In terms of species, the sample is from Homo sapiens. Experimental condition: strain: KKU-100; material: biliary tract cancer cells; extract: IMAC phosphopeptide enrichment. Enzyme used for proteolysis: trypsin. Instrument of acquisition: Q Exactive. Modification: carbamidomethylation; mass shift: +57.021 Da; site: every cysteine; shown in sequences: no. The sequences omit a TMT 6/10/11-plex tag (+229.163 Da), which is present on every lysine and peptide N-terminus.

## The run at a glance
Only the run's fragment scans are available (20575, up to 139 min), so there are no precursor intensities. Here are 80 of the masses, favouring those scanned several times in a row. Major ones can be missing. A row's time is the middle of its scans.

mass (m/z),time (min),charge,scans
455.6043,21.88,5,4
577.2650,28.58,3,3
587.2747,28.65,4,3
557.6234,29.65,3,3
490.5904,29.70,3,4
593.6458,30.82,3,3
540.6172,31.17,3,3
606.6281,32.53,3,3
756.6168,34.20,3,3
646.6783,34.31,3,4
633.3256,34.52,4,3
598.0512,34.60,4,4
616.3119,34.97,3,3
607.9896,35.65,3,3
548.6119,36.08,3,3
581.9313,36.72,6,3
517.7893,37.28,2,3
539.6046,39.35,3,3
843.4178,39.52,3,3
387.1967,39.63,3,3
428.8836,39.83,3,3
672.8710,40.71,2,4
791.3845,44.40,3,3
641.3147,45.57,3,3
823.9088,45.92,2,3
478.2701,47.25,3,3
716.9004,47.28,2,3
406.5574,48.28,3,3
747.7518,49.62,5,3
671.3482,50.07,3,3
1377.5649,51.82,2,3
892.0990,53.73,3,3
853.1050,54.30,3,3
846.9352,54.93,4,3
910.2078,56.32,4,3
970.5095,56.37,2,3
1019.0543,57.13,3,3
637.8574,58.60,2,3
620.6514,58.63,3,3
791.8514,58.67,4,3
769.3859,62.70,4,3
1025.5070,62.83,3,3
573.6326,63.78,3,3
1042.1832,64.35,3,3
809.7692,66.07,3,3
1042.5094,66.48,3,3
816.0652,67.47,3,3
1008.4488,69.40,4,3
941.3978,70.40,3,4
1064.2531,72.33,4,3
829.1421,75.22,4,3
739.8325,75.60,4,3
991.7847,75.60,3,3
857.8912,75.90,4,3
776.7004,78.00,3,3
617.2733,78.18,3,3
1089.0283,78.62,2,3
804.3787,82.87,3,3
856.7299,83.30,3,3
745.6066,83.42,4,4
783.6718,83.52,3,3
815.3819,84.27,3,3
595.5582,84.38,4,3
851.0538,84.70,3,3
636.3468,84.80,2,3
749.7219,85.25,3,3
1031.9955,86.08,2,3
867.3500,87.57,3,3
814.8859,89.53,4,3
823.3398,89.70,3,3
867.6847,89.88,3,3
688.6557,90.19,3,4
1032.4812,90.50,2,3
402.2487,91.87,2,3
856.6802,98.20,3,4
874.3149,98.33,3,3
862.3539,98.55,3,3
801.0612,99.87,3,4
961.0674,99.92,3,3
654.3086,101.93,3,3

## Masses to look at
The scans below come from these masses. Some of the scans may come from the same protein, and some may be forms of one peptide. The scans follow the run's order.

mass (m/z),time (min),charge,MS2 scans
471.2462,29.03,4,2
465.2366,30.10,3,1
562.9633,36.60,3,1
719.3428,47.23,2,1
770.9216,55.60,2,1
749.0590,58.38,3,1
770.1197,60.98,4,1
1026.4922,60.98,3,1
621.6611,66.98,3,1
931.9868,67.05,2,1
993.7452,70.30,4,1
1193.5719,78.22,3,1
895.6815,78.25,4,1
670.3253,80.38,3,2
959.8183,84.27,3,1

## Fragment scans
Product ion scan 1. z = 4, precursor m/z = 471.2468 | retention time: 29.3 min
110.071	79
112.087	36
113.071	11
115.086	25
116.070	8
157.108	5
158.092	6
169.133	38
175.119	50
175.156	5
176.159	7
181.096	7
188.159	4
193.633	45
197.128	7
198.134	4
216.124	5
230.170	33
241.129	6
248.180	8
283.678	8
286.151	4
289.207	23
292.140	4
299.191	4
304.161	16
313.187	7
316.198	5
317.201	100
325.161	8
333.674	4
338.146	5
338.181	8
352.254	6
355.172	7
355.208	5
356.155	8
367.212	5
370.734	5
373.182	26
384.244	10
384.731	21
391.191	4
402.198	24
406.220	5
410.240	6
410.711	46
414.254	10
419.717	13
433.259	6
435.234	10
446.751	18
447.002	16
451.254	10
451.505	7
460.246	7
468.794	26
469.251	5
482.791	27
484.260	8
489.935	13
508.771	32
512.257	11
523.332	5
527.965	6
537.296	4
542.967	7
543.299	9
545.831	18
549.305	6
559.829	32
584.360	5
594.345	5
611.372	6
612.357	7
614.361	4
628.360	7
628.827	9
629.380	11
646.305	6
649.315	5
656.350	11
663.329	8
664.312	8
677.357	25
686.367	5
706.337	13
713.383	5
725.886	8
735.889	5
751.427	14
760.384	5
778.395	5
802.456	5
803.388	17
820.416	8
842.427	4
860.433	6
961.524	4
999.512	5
Assigned peaks: b1 (317.201), immonium H (110.071), y1 (175.119), y7-H3PO4 2+ (410.711), PV-CO internal (169.133), immonium R-NH3 (112.087), intact tag (230.170), b9 2+ (559.829), y9-H3PO4 2+ (508.771), b7 2+ (482.791), y3-H3PO4 (373.182), a1 (289.207), b5 2+ (384.731), precursor-H3PO4 4+ (446.751), y2 (304.161), precursor-H3PO4 4+ M+1 (447.002), b5-NH3 (751.427), b2 (414.254), y7-H3PO4 (820.416), y8-H3PO4 2+ (460.246), b10 2+ (628.360), PV internal (197.128), b4 (612.357), b6 2+ (433.259), y1-NH3 (158.092), y1-H2O (157.108), PTR internal (355.208), a4 (584.360), b4-H2O (594.345), y2-H2O (286.151), y5-H3PO4 2+ (333.674), PGH internal (292.140)
Proposed peptide: SPPTRPVPGHRS[+79.9663]ER
Reliability: high
Source protein: Protein sprouty homolog 1 (SPRY1, O43609)

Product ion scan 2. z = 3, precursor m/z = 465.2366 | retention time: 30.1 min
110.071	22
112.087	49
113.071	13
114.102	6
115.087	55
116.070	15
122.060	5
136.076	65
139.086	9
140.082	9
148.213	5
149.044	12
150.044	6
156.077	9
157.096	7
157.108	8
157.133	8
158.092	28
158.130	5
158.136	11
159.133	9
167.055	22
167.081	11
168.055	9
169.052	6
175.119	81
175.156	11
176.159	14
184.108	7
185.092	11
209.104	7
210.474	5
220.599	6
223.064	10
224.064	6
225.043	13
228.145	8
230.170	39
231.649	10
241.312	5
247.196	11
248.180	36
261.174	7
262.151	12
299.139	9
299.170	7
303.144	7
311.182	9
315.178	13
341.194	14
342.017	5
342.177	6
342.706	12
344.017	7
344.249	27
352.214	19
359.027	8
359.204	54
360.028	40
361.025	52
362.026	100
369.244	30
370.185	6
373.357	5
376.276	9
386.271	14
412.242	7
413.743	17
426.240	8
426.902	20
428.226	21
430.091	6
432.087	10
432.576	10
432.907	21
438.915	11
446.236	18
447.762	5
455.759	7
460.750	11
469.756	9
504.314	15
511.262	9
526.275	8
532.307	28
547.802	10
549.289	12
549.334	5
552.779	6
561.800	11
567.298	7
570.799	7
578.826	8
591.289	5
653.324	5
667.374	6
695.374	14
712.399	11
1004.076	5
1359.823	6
Assigned peaks: y1 (175.119), immonium Y (136.076), y3 (359.204), immonium R-NH3 (112.087), intact tag (230.170), b2-NH3 (532.307), y1-NH3 (158.092), y4-H3PO4 (428.226), b1 (386.271), y3-H2O (341.194), b3-NH3 (695.374), y2 (262.151), b3 (712.399), precursor-H3PO4 3+ (432.576), y1-H2O (157.108), b4-NH3 2+ (426.240), y3-NH3 (342.177), b2 (549.334)
Proposed peptide: RYYRS[+79.9663]PSR
Reliability: high
Source protein: Arginine/serine-rich protein 1 (RSRP1, Q9BUV0)

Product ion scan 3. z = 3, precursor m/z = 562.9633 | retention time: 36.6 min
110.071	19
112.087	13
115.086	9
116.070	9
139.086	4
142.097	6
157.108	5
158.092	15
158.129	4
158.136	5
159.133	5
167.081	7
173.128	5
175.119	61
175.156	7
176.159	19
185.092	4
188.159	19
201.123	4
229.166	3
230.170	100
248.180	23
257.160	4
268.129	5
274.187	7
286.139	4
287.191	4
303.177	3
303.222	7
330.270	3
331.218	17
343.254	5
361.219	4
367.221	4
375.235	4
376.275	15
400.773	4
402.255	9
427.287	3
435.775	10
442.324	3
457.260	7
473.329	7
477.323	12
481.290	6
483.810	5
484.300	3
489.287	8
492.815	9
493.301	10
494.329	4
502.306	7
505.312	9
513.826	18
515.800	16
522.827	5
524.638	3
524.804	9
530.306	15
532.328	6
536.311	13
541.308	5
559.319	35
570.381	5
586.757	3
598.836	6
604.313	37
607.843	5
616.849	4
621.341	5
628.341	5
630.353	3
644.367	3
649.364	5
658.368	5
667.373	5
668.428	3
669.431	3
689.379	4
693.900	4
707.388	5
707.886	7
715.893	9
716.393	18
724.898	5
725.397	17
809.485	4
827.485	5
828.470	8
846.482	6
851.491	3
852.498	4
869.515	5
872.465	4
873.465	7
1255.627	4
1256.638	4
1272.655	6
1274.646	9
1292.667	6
Assigned peaks: intact tag (230.170), y1 (175.119), b4 (604.313), y5 (559.319), b1 (331.218), b6-H3PO4 2+ (515.800), precursor-H3PO4 3+ (530.306), y1-NH3 (158.092), immonium R-NH3 (112.087), y7-H3PO4 2+ (493.301), b2 (402.255), b3 (489.287), y2 (274.187), a1 (303.222), b5 2+ (481.290), y5-H2O (541.308), b8-H3PO4 2+ (607.843), b9-H3PO4 2+ (658.368), y1-H2O (157.108), y6-H3PO4 (628.341), PST-H2O internal (268.129), y2-NH3 (257.160), PST internal (286.139), y3 (375.235)
Proposed peptide: TASDKS[+79.9663]PSTVR
Reliability: high
Source protein: Fas-binding factor 1 (FBF1, Q8TES7)

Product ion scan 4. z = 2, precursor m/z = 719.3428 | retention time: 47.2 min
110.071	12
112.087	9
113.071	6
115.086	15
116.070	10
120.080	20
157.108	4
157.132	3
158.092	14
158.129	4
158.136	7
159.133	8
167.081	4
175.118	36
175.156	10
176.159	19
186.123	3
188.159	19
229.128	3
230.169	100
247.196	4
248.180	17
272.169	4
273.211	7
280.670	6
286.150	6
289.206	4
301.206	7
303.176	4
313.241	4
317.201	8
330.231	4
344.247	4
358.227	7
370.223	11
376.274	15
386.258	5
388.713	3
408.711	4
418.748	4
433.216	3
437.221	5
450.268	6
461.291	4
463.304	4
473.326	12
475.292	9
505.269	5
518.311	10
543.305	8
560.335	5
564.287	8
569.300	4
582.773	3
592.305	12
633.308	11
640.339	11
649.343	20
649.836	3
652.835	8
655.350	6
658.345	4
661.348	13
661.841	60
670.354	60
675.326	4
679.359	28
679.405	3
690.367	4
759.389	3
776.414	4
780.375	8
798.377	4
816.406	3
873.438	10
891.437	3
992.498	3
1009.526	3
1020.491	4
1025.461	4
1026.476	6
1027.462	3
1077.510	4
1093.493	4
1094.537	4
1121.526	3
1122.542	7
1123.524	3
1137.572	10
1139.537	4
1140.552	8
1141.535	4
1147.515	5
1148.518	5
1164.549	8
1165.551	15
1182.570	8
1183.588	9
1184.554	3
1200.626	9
Assigned peaks: intact tag (230.169), precursor-H3PO4 2+ (670.354), y1 (175.118), immonium F (120.080), y1-NH3 (158.092), y7-H3PO4 (633.308), immonium R-NH3 (112.087), y8-H3PO4 (780.375), b1 (317.201), y6 (564.287), b3-NH3 (543.305), y3-NH3 (286.150), b3 (560.335), a1 (289.206), y1-H2O (157.108), y3 (303.176), b5-H3PO4 2+ (388.713), y4-NH3 (433.216), y2-NH3 (229.128)
Proposed peptide: SSRFS[+79.9663]GGFGAR
Reliability: high
Source protein: ATP-dependent RNA helicase DDX3X (DDX3X, O00571)

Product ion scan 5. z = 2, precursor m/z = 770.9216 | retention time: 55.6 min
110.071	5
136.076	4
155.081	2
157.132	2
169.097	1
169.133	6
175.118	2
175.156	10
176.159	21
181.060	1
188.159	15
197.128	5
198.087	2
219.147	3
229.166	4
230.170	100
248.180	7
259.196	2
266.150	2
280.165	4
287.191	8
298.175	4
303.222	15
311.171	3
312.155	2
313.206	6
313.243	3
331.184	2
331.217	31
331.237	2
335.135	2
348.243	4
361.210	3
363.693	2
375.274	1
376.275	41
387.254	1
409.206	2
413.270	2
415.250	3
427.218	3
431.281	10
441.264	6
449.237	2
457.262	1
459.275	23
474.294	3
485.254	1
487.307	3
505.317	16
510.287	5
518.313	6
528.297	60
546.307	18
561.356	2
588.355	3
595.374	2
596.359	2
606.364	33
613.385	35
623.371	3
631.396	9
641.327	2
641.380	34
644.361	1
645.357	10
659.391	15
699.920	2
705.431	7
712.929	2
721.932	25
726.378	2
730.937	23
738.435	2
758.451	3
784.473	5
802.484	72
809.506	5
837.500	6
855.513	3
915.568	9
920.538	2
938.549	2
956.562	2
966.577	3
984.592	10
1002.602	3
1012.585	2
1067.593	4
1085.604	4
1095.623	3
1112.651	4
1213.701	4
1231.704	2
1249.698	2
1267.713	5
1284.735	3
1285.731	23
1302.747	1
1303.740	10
Assigned peaks: intact tag (230.170), y5 (802.484), b3-H3PO4 (528.297), y1 (376.275), b4-H3PO4 (641.380), y3 (606.364), b1 (331.217), precursor-H3PO4 2+ (721.932), b2 (459.275), y2 (505.317), a1 (303.222), a2 (431.281), y7-H3PO4 (984.592), y6 (915.568), y4 (705.431), PV-CO internal (169.133), b6-H3PO4 (837.500), b2-H2O (441.264), y5-H2O (784.473), PV internal (197.128), b8-H3PO4 (1067.593), y8-H3PO4 (1112.651), PVT internal (298.175), PVT-H2O internal (280.165), PVTE internal (427.218), y3-H2O (588.355), y2-H2O (487.307), b5-H3PO4 (738.435), b7-H3PO4 (938.549)
Proposed peptide: TQS[+79.9663]LPVTEK
Reliability: high
Source protein: Anillin (ANLN, Q9NQW6)

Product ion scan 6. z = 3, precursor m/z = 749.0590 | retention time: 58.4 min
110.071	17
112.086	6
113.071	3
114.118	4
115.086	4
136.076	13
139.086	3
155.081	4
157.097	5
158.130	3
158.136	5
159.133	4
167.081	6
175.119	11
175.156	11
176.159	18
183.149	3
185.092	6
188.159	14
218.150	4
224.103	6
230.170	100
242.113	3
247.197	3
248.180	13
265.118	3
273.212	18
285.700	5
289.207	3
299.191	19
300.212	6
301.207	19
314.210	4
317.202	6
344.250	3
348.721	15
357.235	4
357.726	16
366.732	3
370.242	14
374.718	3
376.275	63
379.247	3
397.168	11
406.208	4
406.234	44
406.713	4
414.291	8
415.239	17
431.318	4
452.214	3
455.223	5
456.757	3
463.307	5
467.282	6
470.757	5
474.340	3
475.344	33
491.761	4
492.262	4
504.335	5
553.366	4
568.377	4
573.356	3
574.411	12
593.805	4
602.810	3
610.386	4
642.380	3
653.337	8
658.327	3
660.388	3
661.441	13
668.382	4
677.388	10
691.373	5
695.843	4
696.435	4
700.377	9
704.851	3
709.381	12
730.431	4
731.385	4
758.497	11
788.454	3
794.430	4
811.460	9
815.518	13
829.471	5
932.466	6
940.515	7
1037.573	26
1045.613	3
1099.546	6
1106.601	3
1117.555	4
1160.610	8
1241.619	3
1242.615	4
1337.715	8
Assigned peaks: intact tag (230.170), y1 (376.275), b6-NH3 2+ (406.234), y2 (475.344), b1 (301.207), a1 (273.212), b5 2+ (357.726), b5-H2O 2+ (348.721), immonium Y (136.076), y4 (661.441), y6 (815.518), y3 (574.411), y5 (758.497), b6-NH3 (811.460), b2 (414.291), immonium R-NH3 (112.086), GPS-H2O internal (224.103), b3 2+ (285.700), b7-NH3 2+ (470.757), b3-NH3 (553.366), b4 2+ (314.210), b4-NH3 (610.386), b5-H2O (696.435), GPS internal (242.113), y8 (1045.613)
Proposed peptide: AIRGSNEY[+79.9663]TEGPSVVK
Reliability: fairly high
Source protein: Protein sprouty homolog 1 (SPRY1, O43609)

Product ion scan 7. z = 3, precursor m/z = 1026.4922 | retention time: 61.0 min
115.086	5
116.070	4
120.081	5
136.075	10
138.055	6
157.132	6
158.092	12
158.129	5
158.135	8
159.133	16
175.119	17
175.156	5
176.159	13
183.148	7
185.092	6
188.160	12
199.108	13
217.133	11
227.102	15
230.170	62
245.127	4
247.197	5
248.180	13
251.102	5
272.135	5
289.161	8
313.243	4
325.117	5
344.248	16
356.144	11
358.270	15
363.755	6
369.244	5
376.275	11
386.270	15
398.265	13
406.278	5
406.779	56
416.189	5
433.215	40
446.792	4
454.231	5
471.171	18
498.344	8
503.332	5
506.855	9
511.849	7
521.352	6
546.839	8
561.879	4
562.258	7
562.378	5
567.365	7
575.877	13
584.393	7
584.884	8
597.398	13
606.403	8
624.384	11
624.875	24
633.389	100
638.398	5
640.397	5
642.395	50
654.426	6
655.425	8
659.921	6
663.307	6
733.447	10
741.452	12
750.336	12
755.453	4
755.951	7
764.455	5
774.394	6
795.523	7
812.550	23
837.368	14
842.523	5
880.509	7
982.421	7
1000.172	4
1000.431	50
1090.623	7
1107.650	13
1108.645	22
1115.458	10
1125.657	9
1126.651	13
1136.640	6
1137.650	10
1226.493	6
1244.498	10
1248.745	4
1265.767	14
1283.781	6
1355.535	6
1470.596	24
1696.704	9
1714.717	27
Assigned peaks: b7-H3PO4 2+ (633.389), intact tag (230.170), b3-H3PO4 2+ (406.779), y10 (1000.431), y5 (433.215), y16 (1714.717), y14 (1470.596), b3-H3PO4 (812.550), PEED internal (471.171), y1 (175.119), b1 (386.270), PE internal (227.102), y9 (837.368), b7-H3PO4 (1265.767), PE-CO internal (199.108), b6-H3PO4 2+ (575.877), y8 (750.336), y1-NH3 (158.092), PEE internal (356.144), PF-CO internal (217.133), immonium Y (136.075), y11 (1115.458), y12 (1244.498), y16-H2O (1696.704), y3 (289.161), y6 (562.258), b5-H3PO4 2+ (511.849), y10-H2O (982.421), b9-H3PO4 2+ M+1 (755.951), y12-H2O (1226.493), b2-NH3 2+ (363.755), y7 (663.307), y13-H2O (1355.535), y5-NH3 (416.189), PLQD internal (454.231), YS internal (251.102), y3-NH3 (272.135), immonium F (120.081), b9-H3PO4 2+ (755.453), PF internal (245.127)
Proposed peptide: RKS[+79.9663]PLQDPFPEEDYSSTEGSGGR
Reliability: high
Source protein: Interferon alpha/beta receptor 2 (IFNAR2, P48551)

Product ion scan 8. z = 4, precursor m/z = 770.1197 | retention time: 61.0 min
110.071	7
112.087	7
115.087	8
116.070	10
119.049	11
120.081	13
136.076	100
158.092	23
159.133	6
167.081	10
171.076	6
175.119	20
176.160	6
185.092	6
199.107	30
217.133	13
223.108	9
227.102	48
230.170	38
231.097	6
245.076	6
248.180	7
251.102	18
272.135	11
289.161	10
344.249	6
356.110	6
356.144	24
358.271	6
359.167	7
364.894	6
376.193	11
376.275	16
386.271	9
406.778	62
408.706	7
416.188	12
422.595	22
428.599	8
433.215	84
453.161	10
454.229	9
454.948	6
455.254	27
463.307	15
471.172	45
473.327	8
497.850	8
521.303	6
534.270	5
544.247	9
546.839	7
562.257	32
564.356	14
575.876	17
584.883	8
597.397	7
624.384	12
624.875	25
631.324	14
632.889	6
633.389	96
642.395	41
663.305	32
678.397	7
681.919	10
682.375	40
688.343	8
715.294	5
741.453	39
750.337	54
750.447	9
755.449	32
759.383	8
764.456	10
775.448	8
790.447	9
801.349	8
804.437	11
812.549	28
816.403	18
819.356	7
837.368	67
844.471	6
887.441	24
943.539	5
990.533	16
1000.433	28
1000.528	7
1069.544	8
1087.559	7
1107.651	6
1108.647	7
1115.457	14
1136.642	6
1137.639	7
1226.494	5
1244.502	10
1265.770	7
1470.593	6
The same neutral mass as scan 7, in a different charge state and at about the same time. Shared peaks include scan 7's y6, y7, y8, y9, y10, y11, y12 and y14.
Assigned peaks: immonium Y (136.076), b7-H3PO4 2+ (633.389), y5 (433.215), y9 (837.368), b3-H3PO4 2+ (406.778), y8 (750.337), PE internal (227.102), PEED internal (471.172), b7 2+ (682.375), intact tag (230.170), y7 (663.305), b9-H3PO4 2+ (755.449), y6 (562.257), PE-CO internal (199.107), y10 (1000.433), b3-H3PO4 (812.549), b7 3+ (455.254), PEE internal (356.144), y1-NH3 (158.092), y1 (175.119), YS internal (251.102), b6-H3PO4 2+ (575.876), b13-H3PO4 2+ (990.533), y11 (1115.457), immonium F (120.081), y5-NH3 (416.188), y4 (376.193), b9 2+ (804.437), y3-NH3 (272.135), DYSS internal (453.161), y3 (289.161), y12 (1244.502), b8-H3PO4 2+ (681.919), y6-H2O (544.247), PLQD internal (454.229), b1 (386.271), YS-CO internal (223.108), y9-H2O (819.356), immonium R-NH3 (112.087), b7-H3PO4 (1265.770), y4-NH3 (359.167), y14 (1470.593), TE internal (231.097), ED internal (245.076), PFPEED internal (715.294), y12-H2O (1226.494)
Proposed peptide: RKS[+79.9663]PLQDPFPEEDYSSTEGSGGR
Reliability: high
Source protein: Interferon alpha/beta receptor 2 (IFNAR2, P48551)

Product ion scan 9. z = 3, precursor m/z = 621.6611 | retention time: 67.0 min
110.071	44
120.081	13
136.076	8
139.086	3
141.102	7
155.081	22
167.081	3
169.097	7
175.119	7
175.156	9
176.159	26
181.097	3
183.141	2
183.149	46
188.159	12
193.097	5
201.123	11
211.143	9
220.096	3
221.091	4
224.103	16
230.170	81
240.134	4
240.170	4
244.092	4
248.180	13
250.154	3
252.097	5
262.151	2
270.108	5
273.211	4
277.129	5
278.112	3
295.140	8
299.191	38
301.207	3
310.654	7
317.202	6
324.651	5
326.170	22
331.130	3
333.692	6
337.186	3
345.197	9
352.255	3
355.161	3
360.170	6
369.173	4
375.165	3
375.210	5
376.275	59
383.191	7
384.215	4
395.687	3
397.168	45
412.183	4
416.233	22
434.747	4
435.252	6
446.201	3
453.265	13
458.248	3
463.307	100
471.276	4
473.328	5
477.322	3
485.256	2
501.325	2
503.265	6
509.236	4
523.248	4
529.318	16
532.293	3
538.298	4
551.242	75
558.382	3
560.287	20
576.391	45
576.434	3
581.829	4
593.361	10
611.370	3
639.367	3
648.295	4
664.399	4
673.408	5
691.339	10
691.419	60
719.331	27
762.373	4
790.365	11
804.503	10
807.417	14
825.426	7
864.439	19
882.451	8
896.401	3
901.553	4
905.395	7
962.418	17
Assigned peaks: y2 (463.307), intact tag (230.170), b3 (551.242), y4 (691.419), y1 (376.275), PI-CO internal (183.149), y3 (576.391), b1 (397.168), b5 (719.331), PG internal (155.081), PID internal (326.170), b8-H3PO4 (864.439), b8 (962.418), b7-H3PO4 (807.417), b3-H3PO4 (453.265), b6 (790.365), LS internal (201.123), y5 (804.503), a5 (691.339), PI internal (211.143), PA internal (169.097), b7 (905.395), PA-CO internal (141.102), DGPI internal (383.191), DGP internal (270.108), y4-H2O (673.408), a1 (369.173), a6 (762.373), PAA internal (240.134), y6 (901.553), y7-NH3 2+ (471.276), PGPAAD internal (509.236), a3 (523.248), PAADG internal (412.183), ADG internal (244.092), b4 (648.295), PAAD internal (355.161), y3-H2O (558.382)
Proposed peptide: S[+79.9663]PGPAADGPIDLSK
Reliability: high
Source protein: Zinc finger protein ZFPM1 (ZFPM1, Q8IX07)

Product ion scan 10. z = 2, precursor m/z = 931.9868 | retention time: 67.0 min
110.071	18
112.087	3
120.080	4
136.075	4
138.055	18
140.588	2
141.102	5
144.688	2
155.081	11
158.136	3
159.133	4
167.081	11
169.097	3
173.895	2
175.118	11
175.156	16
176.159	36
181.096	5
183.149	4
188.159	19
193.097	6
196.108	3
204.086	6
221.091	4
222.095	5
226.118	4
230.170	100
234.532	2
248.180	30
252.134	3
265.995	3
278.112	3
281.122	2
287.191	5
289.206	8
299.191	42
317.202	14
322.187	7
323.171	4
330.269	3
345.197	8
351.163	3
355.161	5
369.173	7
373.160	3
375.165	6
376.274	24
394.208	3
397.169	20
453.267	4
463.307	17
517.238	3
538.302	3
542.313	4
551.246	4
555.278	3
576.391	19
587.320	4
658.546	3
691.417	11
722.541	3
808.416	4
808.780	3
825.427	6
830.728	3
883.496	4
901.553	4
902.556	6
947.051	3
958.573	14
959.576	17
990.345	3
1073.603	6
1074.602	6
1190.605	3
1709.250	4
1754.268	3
The same neutral mass as scan 9, at another charge and at about the same time. Shared peaks include scan 9's b1, b3, y1, y2, y3, y4 and y6.
Assigned peaks: intact tag (230.170), y1 (376.274), b1 (397.169), y3 (576.391), y2 (463.307), y7 (958.573), y4 (691.417), a1 (369.173), y8 M+1 (1074.602), y8 (1073.603), y6 (901.553), b3 (551.246), b3-H3PO4 (453.267)
Proposed peptide: S[+79.9663]PGPAADGPIDLSK
Reliability: high
Source protein: Zinc finger protein ZFPM1 (ZFPM1, Q8IX07)

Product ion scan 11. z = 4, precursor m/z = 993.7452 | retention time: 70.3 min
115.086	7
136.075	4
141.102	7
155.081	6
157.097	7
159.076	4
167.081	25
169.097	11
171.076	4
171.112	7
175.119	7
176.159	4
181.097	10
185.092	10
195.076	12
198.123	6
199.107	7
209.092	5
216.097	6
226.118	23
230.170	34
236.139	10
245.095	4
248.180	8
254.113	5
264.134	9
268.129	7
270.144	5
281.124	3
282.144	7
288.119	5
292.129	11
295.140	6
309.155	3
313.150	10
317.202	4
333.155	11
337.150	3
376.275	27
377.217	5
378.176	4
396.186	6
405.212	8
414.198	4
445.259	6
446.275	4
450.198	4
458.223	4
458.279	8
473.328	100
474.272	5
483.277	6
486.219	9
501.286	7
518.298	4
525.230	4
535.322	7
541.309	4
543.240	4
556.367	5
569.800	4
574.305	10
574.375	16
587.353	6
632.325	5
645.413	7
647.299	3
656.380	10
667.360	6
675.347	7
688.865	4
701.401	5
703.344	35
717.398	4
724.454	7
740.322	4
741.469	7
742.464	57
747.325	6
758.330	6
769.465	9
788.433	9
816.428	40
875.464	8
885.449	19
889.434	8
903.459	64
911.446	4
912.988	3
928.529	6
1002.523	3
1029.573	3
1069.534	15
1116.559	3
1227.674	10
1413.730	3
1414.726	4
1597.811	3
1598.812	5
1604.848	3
Assigned peaks: y2 (473.328), b6 (903.459), y5 (742.464), b5 (816.428), b4 (703.344), intact tag (230.170), y1 (376.275), SP-H2O internal (167.081), PQ internal (226.118), b6-H2O (885.449), y3 (574.375), b8-H3PO4 (1069.534), PA internal (169.097), b3 (574.305), SP internal (185.092), TP-H2O internal (181.097), y10 (1227.674), PQS internal (313.150), a5 (788.433), PTTGE internal (486.219), a6 (875.464), a4 (675.347), PA-CO internal (141.102), SP-CO internal (157.097), PPLLN internal (535.322), TP-CO internal (171.112), TP internal (199.107), y4 (645.413), y5-H2O (724.454), y7 (928.529), PQ-CO internal (198.123), b2 (445.259), PQS-H2O internal (295.140), QS internal (216.097), y3-H2O (556.367), PAT internal (270.144), TGE internal (288.119), b1 (317.202), TG internal (159.076), PQSTE internal (543.240), STPQ internal (414.198), y8 (1029.573)
Proposed peptide: SQEELSPS[+79.9663]PPLLNPSTPQSTESQPTTGEPATPK at M+1
Reliability: fairly high
Source protein: MSL complex subunit 3 (MSL3, Q8N5Y2)

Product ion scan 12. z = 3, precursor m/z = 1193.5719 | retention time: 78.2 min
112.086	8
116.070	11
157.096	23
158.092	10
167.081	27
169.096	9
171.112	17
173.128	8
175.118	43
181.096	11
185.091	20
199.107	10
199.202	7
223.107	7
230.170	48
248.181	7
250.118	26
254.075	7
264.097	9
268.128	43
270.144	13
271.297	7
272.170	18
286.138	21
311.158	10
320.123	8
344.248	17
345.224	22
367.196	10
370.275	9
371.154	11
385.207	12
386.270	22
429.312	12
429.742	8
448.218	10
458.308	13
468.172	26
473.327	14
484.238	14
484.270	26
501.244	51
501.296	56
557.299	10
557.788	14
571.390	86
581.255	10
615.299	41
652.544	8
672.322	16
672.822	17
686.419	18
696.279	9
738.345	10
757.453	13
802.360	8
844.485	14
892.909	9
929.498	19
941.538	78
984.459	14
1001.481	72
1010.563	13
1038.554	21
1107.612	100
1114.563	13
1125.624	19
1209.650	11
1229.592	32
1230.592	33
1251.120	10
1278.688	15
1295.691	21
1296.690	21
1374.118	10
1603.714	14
Assigned peaks: y11-H2O (1107.612), y5 (571.390), y9 (941.538), b7 (1001.481), b2 (501.296), b7 2+ (501.244), intact tag (230.170), y1 (175.118), b9 2+ (615.299), b9 M+1 (1230.592), b9 (1229.592), PS-H2O internal (167.081), b2-NH3 (484.270), PS-CO internal (157.096), y3 (345.224), b1 (386.270), y13-H2O M+1 (1296.690), y13-H2O (1295.691), IN[+0.9840]G internal (286.138), PS internal (185.091), y11 (1125.624), y6 (686.419), b11 2+ M+1 (672.822), LG internal (171.112), b11 2+ (672.322), y8 (844.485), b8 2+ (557.788), b7-NH3 (984.459), b13 (1603.714), PSADL internal (484.238), y7 (757.453), y10-H2O (1010.563), b8 (1114.563), y4 (458.308), PSTV internal (385.207), y12-NH3 (1209.650), TP-H2O internal (181.096), PSAD internal (371.154), TP internal (199.107), y1-NH3 (158.092), immonium R-NH3 (112.086), b13 2+ (802.360)
Proposed peptide: RDPSSNDIN[+0.9840]GGMEPT[+79.9663]PSTVSTPSPSADLLGLR
Reliability: fairly high
Source protein: AP-2 complex subunit alpha-1 (AP2A1, O95782)

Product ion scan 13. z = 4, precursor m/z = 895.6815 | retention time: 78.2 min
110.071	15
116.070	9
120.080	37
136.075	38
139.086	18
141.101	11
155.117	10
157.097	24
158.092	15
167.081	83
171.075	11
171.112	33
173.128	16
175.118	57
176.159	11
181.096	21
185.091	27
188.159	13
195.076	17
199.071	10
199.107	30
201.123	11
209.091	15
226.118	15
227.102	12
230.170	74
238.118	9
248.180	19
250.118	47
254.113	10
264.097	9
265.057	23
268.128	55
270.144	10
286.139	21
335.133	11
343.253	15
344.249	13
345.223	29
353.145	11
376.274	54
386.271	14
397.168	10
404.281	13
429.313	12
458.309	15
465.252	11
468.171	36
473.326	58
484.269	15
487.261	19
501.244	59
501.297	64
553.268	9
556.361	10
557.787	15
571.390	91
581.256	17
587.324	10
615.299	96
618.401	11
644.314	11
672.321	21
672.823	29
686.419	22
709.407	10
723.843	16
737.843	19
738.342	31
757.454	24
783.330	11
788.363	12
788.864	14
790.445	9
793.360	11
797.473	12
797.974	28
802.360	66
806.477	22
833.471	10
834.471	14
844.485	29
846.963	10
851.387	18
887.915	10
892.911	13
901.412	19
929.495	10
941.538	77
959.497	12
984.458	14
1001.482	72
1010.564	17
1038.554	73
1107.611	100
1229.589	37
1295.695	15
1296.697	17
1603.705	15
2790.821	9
Assigned peaks: y11-H3PO4 (1107.611), b9 2+ (615.299), y5 (571.390), PS-H2O internal (167.081), y9 (941.538), intact tag (230.170), b7 (1001.482), b13 2+ (802.360), b2 (501.297), b7 2+ (501.244), y1 (175.118), b9 (1229.589), LG internal (171.112), b12 2+ M+1 (738.342), PT internal (199.107), y3 (345.223), y8 (844.485), b11 2+ M+1 (672.823), PS internal (185.091), y7 (757.454), PS-CO internal (157.097), PS[+79.9663] internal (265.057), y6 (686.419), PT-H2O internal (181.096), IN[+0.9840]G internal (286.139), b11 2+ (672.321), b12 2+ (737.843), b15 2+ (901.412), y13-H3PO4 M+1 (1296.697), y10-H3PO4 (1010.564), TV-CO internal (173.128), y13-H3PO4 (1295.695), b8 2+ (557.787), EP-H2O internal (209.091), b2-NH3 (484.269), y1-NH3 (158.092), b13 (1603.705), y4 (458.309), b7-NH3 (984.458), b1 (386.271), EP internal (227.102), b13-H2O 2+ (793.360), TV internal (201.123)
Proposed peptide: RDPSSNDIN[+0.9840]GGMEPTPSTVSTPS[+79.9663]PSADLLGLR at M+1
Reliability: fairly high
Source protein: AP-2 complex subunit alpha-1 (AP2A1, O95782)

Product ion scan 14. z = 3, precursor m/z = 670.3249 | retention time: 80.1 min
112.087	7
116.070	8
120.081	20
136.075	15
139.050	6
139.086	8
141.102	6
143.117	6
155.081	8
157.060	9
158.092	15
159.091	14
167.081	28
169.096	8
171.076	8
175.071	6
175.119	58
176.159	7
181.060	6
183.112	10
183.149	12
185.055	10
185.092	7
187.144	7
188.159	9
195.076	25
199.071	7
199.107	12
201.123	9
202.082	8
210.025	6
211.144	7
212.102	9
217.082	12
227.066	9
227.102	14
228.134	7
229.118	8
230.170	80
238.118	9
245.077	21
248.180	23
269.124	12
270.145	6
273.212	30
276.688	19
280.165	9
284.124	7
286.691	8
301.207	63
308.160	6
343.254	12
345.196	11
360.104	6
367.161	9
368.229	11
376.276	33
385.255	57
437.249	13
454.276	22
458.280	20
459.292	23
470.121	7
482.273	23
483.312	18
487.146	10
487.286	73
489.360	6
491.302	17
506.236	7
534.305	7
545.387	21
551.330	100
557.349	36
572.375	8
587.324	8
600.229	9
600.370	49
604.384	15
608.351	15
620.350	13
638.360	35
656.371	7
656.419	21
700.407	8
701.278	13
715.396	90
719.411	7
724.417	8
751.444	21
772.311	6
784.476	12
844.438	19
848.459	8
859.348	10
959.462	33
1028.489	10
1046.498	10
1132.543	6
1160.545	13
Assigned peaks: y5-H3PO4 (551.330), b4 (715.396), intact tag (230.170), b2 (487.286), b1 (301.207), y1 (175.119), y3 (385.255), b3 (600.370), y6-H3PO4 (638.360), b6 (959.462), a1 (273.212), SP-H2O internal (167.081), a2 (459.292), y4-H3PO4 (454.276), y7-H3PO4 (751.444), DE internal (245.077), b5 (844.438), y1-NH3 (158.092), immonium W (159.091), b8 (1160.545), PL-CO internal (183.149), DE-CO internal (217.082), y3-NH3 (368.229), b7-H2O (1028.489), LS-H2O internal (183.112), b7 (1046.498), DE-H2O internal (227.066), LS internal (201.123), a3 (572.375), LD internal (229.118), SN internal (202.082), SP internal (185.092), NL internal (228.134), PL internal (211.144), immonium R-NH3 (112.087), DED internal (360.104), a8 (1132.543)
Proposed peptide: AWLDEDSNLSPS[+79.9663]PLR
Reliability: high
Source protein: INO80 complex subunit B (INO80B, Q9C086)

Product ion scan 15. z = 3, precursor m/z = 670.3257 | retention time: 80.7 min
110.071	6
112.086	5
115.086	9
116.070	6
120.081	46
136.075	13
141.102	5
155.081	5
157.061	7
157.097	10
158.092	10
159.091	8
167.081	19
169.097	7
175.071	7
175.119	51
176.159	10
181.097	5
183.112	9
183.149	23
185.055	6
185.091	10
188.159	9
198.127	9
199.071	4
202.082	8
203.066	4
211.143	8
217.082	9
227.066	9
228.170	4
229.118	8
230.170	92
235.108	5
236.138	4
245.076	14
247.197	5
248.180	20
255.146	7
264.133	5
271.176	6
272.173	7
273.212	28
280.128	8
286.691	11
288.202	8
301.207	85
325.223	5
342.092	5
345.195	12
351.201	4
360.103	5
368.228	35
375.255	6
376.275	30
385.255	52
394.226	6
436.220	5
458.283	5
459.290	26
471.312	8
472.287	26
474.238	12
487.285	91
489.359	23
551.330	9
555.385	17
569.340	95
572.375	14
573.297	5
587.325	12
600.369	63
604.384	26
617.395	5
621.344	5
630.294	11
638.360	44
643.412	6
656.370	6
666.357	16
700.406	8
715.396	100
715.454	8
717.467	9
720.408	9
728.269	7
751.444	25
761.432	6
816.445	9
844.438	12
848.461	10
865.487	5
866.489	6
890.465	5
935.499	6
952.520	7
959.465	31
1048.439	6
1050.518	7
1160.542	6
Same precursor as scan 14. A modification may sit on another residue here, which would move the fragments between the two sites. Recurring here: scan 14's b2, b3, b4, b5, b6, b8, y1 and y3.
Assigned peaks: b4 (715.396), y5 (569.340), intact tag (230.170), b2 (487.285), b1 (301.207), b3 (600.369), y3 (385.255), y1 (175.119), y6-H3PO4 (638.360), y3-NH3 (368.228), b6 (959.465), a1 (273.212), y4 (472.287), a2 (459.290), y7-H3PO4 (751.444), PL-CO internal (183.149), PS-H2O internal (167.081), DE internal (245.076), a3 (572.375), b5 (844.438), PS internal (185.091), y1-NH3 (158.092), PS-CO internal (157.097), y5-H2O (551.330), DE-CO internal (217.082), DE-H2O internal (227.066), a5 (816.445), LD internal (229.118), PL internal (211.143), SN internal (202.082), y2 (288.202), immonium W (159.091), DS-CO internal (175.071), y9-H3PO4 (952.520), DS-H2O internal (185.055), y2-NH3 (271.176), b8 (1160.542), y8-H3PO4 (865.487), DED internal (360.103), immonium R-NH3 (112.086), DED-H2O internal (342.092), DS internal (203.066)
Proposed peptide: AWLDEDSNLS[+79.9663]PSPLR
Reliability: high
Source protein: INO80 complex subunit B (INO80B, Q9C086)

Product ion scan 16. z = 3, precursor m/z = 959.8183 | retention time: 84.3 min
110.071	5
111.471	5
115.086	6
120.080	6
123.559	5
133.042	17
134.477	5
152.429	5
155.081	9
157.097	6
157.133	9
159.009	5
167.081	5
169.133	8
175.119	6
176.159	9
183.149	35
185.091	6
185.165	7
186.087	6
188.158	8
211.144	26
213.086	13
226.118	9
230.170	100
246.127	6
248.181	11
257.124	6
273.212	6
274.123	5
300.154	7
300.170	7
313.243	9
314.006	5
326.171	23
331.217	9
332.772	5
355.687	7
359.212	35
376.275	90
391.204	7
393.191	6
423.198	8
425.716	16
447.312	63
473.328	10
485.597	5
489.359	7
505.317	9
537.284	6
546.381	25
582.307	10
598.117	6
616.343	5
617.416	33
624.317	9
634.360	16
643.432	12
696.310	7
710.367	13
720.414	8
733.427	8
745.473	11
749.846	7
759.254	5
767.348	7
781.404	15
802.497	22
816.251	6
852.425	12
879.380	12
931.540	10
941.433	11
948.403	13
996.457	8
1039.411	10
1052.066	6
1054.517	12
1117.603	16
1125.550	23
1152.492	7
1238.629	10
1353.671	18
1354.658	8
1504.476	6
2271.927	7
Assigned peaks: intact tag (230.170), y1 (376.275), y2 (447.312), b1 (359.212), PL-CO internal (183.149), y4 (617.416), PL internal (211.144), y3 (546.381), b9-H3PO4 (1125.550), IDP internal (326.171), y7 (802.497), b11-H3PO4 (1353.671), immonium C(cam) (133.042), y10 (1117.603), b6-H3PO4 (781.404), DP internal (213.086), b5-H3PO4 (710.367), b8-H3PO4 (1054.517), b6 (879.380), b7-H3PO4 (941.433), y6 (745.473), b7 (1039.411), b4-H3PO4 (582.307), y8 (931.540), b10-H3PO4 (1238.629), a1 (331.217), PG internal (155.081), b8 (1152.492), AID internal (300.154), CL-CO internal (246.127), GGA internal (186.087), VG internal (157.097), DP-CO internal (185.091), GGAA internal (257.124), CL internal (274.123)
Proposed peptide: EPGS[+79.9663]QACLAIDPLVGEEGGAAVAK
Reliability: high
Source protein: Interleukin-17 receptor A (IL17RA, Q96F46)

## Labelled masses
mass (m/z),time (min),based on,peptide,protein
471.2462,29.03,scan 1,SPPTRPVPGHRS[+79.9663]ER,SPRY1
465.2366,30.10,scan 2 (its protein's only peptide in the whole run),RYYRS[+79.9663]PSR,RSRP1 (rests on one peptide)
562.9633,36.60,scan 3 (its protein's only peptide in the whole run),TASDKS[+79.9663]PSTVR,FBF1 (rests on one peptide)
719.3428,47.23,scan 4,SSRFS[+79.9663]GGFGAR,DDX3X
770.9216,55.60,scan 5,TQS[+79.9663]LPVTEK,ANLN
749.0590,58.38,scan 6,AIRGSNEY[+79.9663]TEGPSVVK,SPRY1
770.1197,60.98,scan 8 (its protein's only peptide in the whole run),RKS[+79.9663]PLQDPFPEEDYSSTEGSGGR,IFNAR2 (rests on one peptide)
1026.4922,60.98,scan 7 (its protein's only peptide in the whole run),RKS[+79.9663]PLQDPFPEEDYSSTEGSGGR,IFNAR2 (rests on one peptide)
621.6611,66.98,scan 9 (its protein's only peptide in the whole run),S[+79.9663]PGPAADGPIDLSK,ZFPM1 (rests on one peptide)
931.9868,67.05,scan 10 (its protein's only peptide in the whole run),S[+79.9663]PGPAADGPIDLSK,ZFPM1 (rests on one peptide)
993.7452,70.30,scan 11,SQEELSPS[+79.9663]PPLLNPSTPQSTESQPTTGEPATPK at M+1,MSL3
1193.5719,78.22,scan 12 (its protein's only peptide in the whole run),RDPSSNDIN[+0.9840]GGMEPT[+79.9663]PSTVSTPSPSADLLGLR,AP2A1 (rests on one peptide)
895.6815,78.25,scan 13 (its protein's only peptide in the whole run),RDPSSNDIN[+0.9840]GGMEPTPSTVSTPS[+79.9663]PSADLLGLR at M+1,AP2A1 (rests on one peptide)
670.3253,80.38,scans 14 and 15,AWLDEDSNLS[+79.9663]PSPLR,INO80B
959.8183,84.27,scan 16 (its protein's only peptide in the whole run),EPGS[+79.9663]QACLAIDPLVGEEGGAAVAK,IL17RA (rests on one peptide)

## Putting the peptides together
- Scans 1 and 6: 2 peptides of Protein sprouty homolog 1 (SPRY1, O43609). These scans cover residues 46-61 and 139-152 of its 319 residues.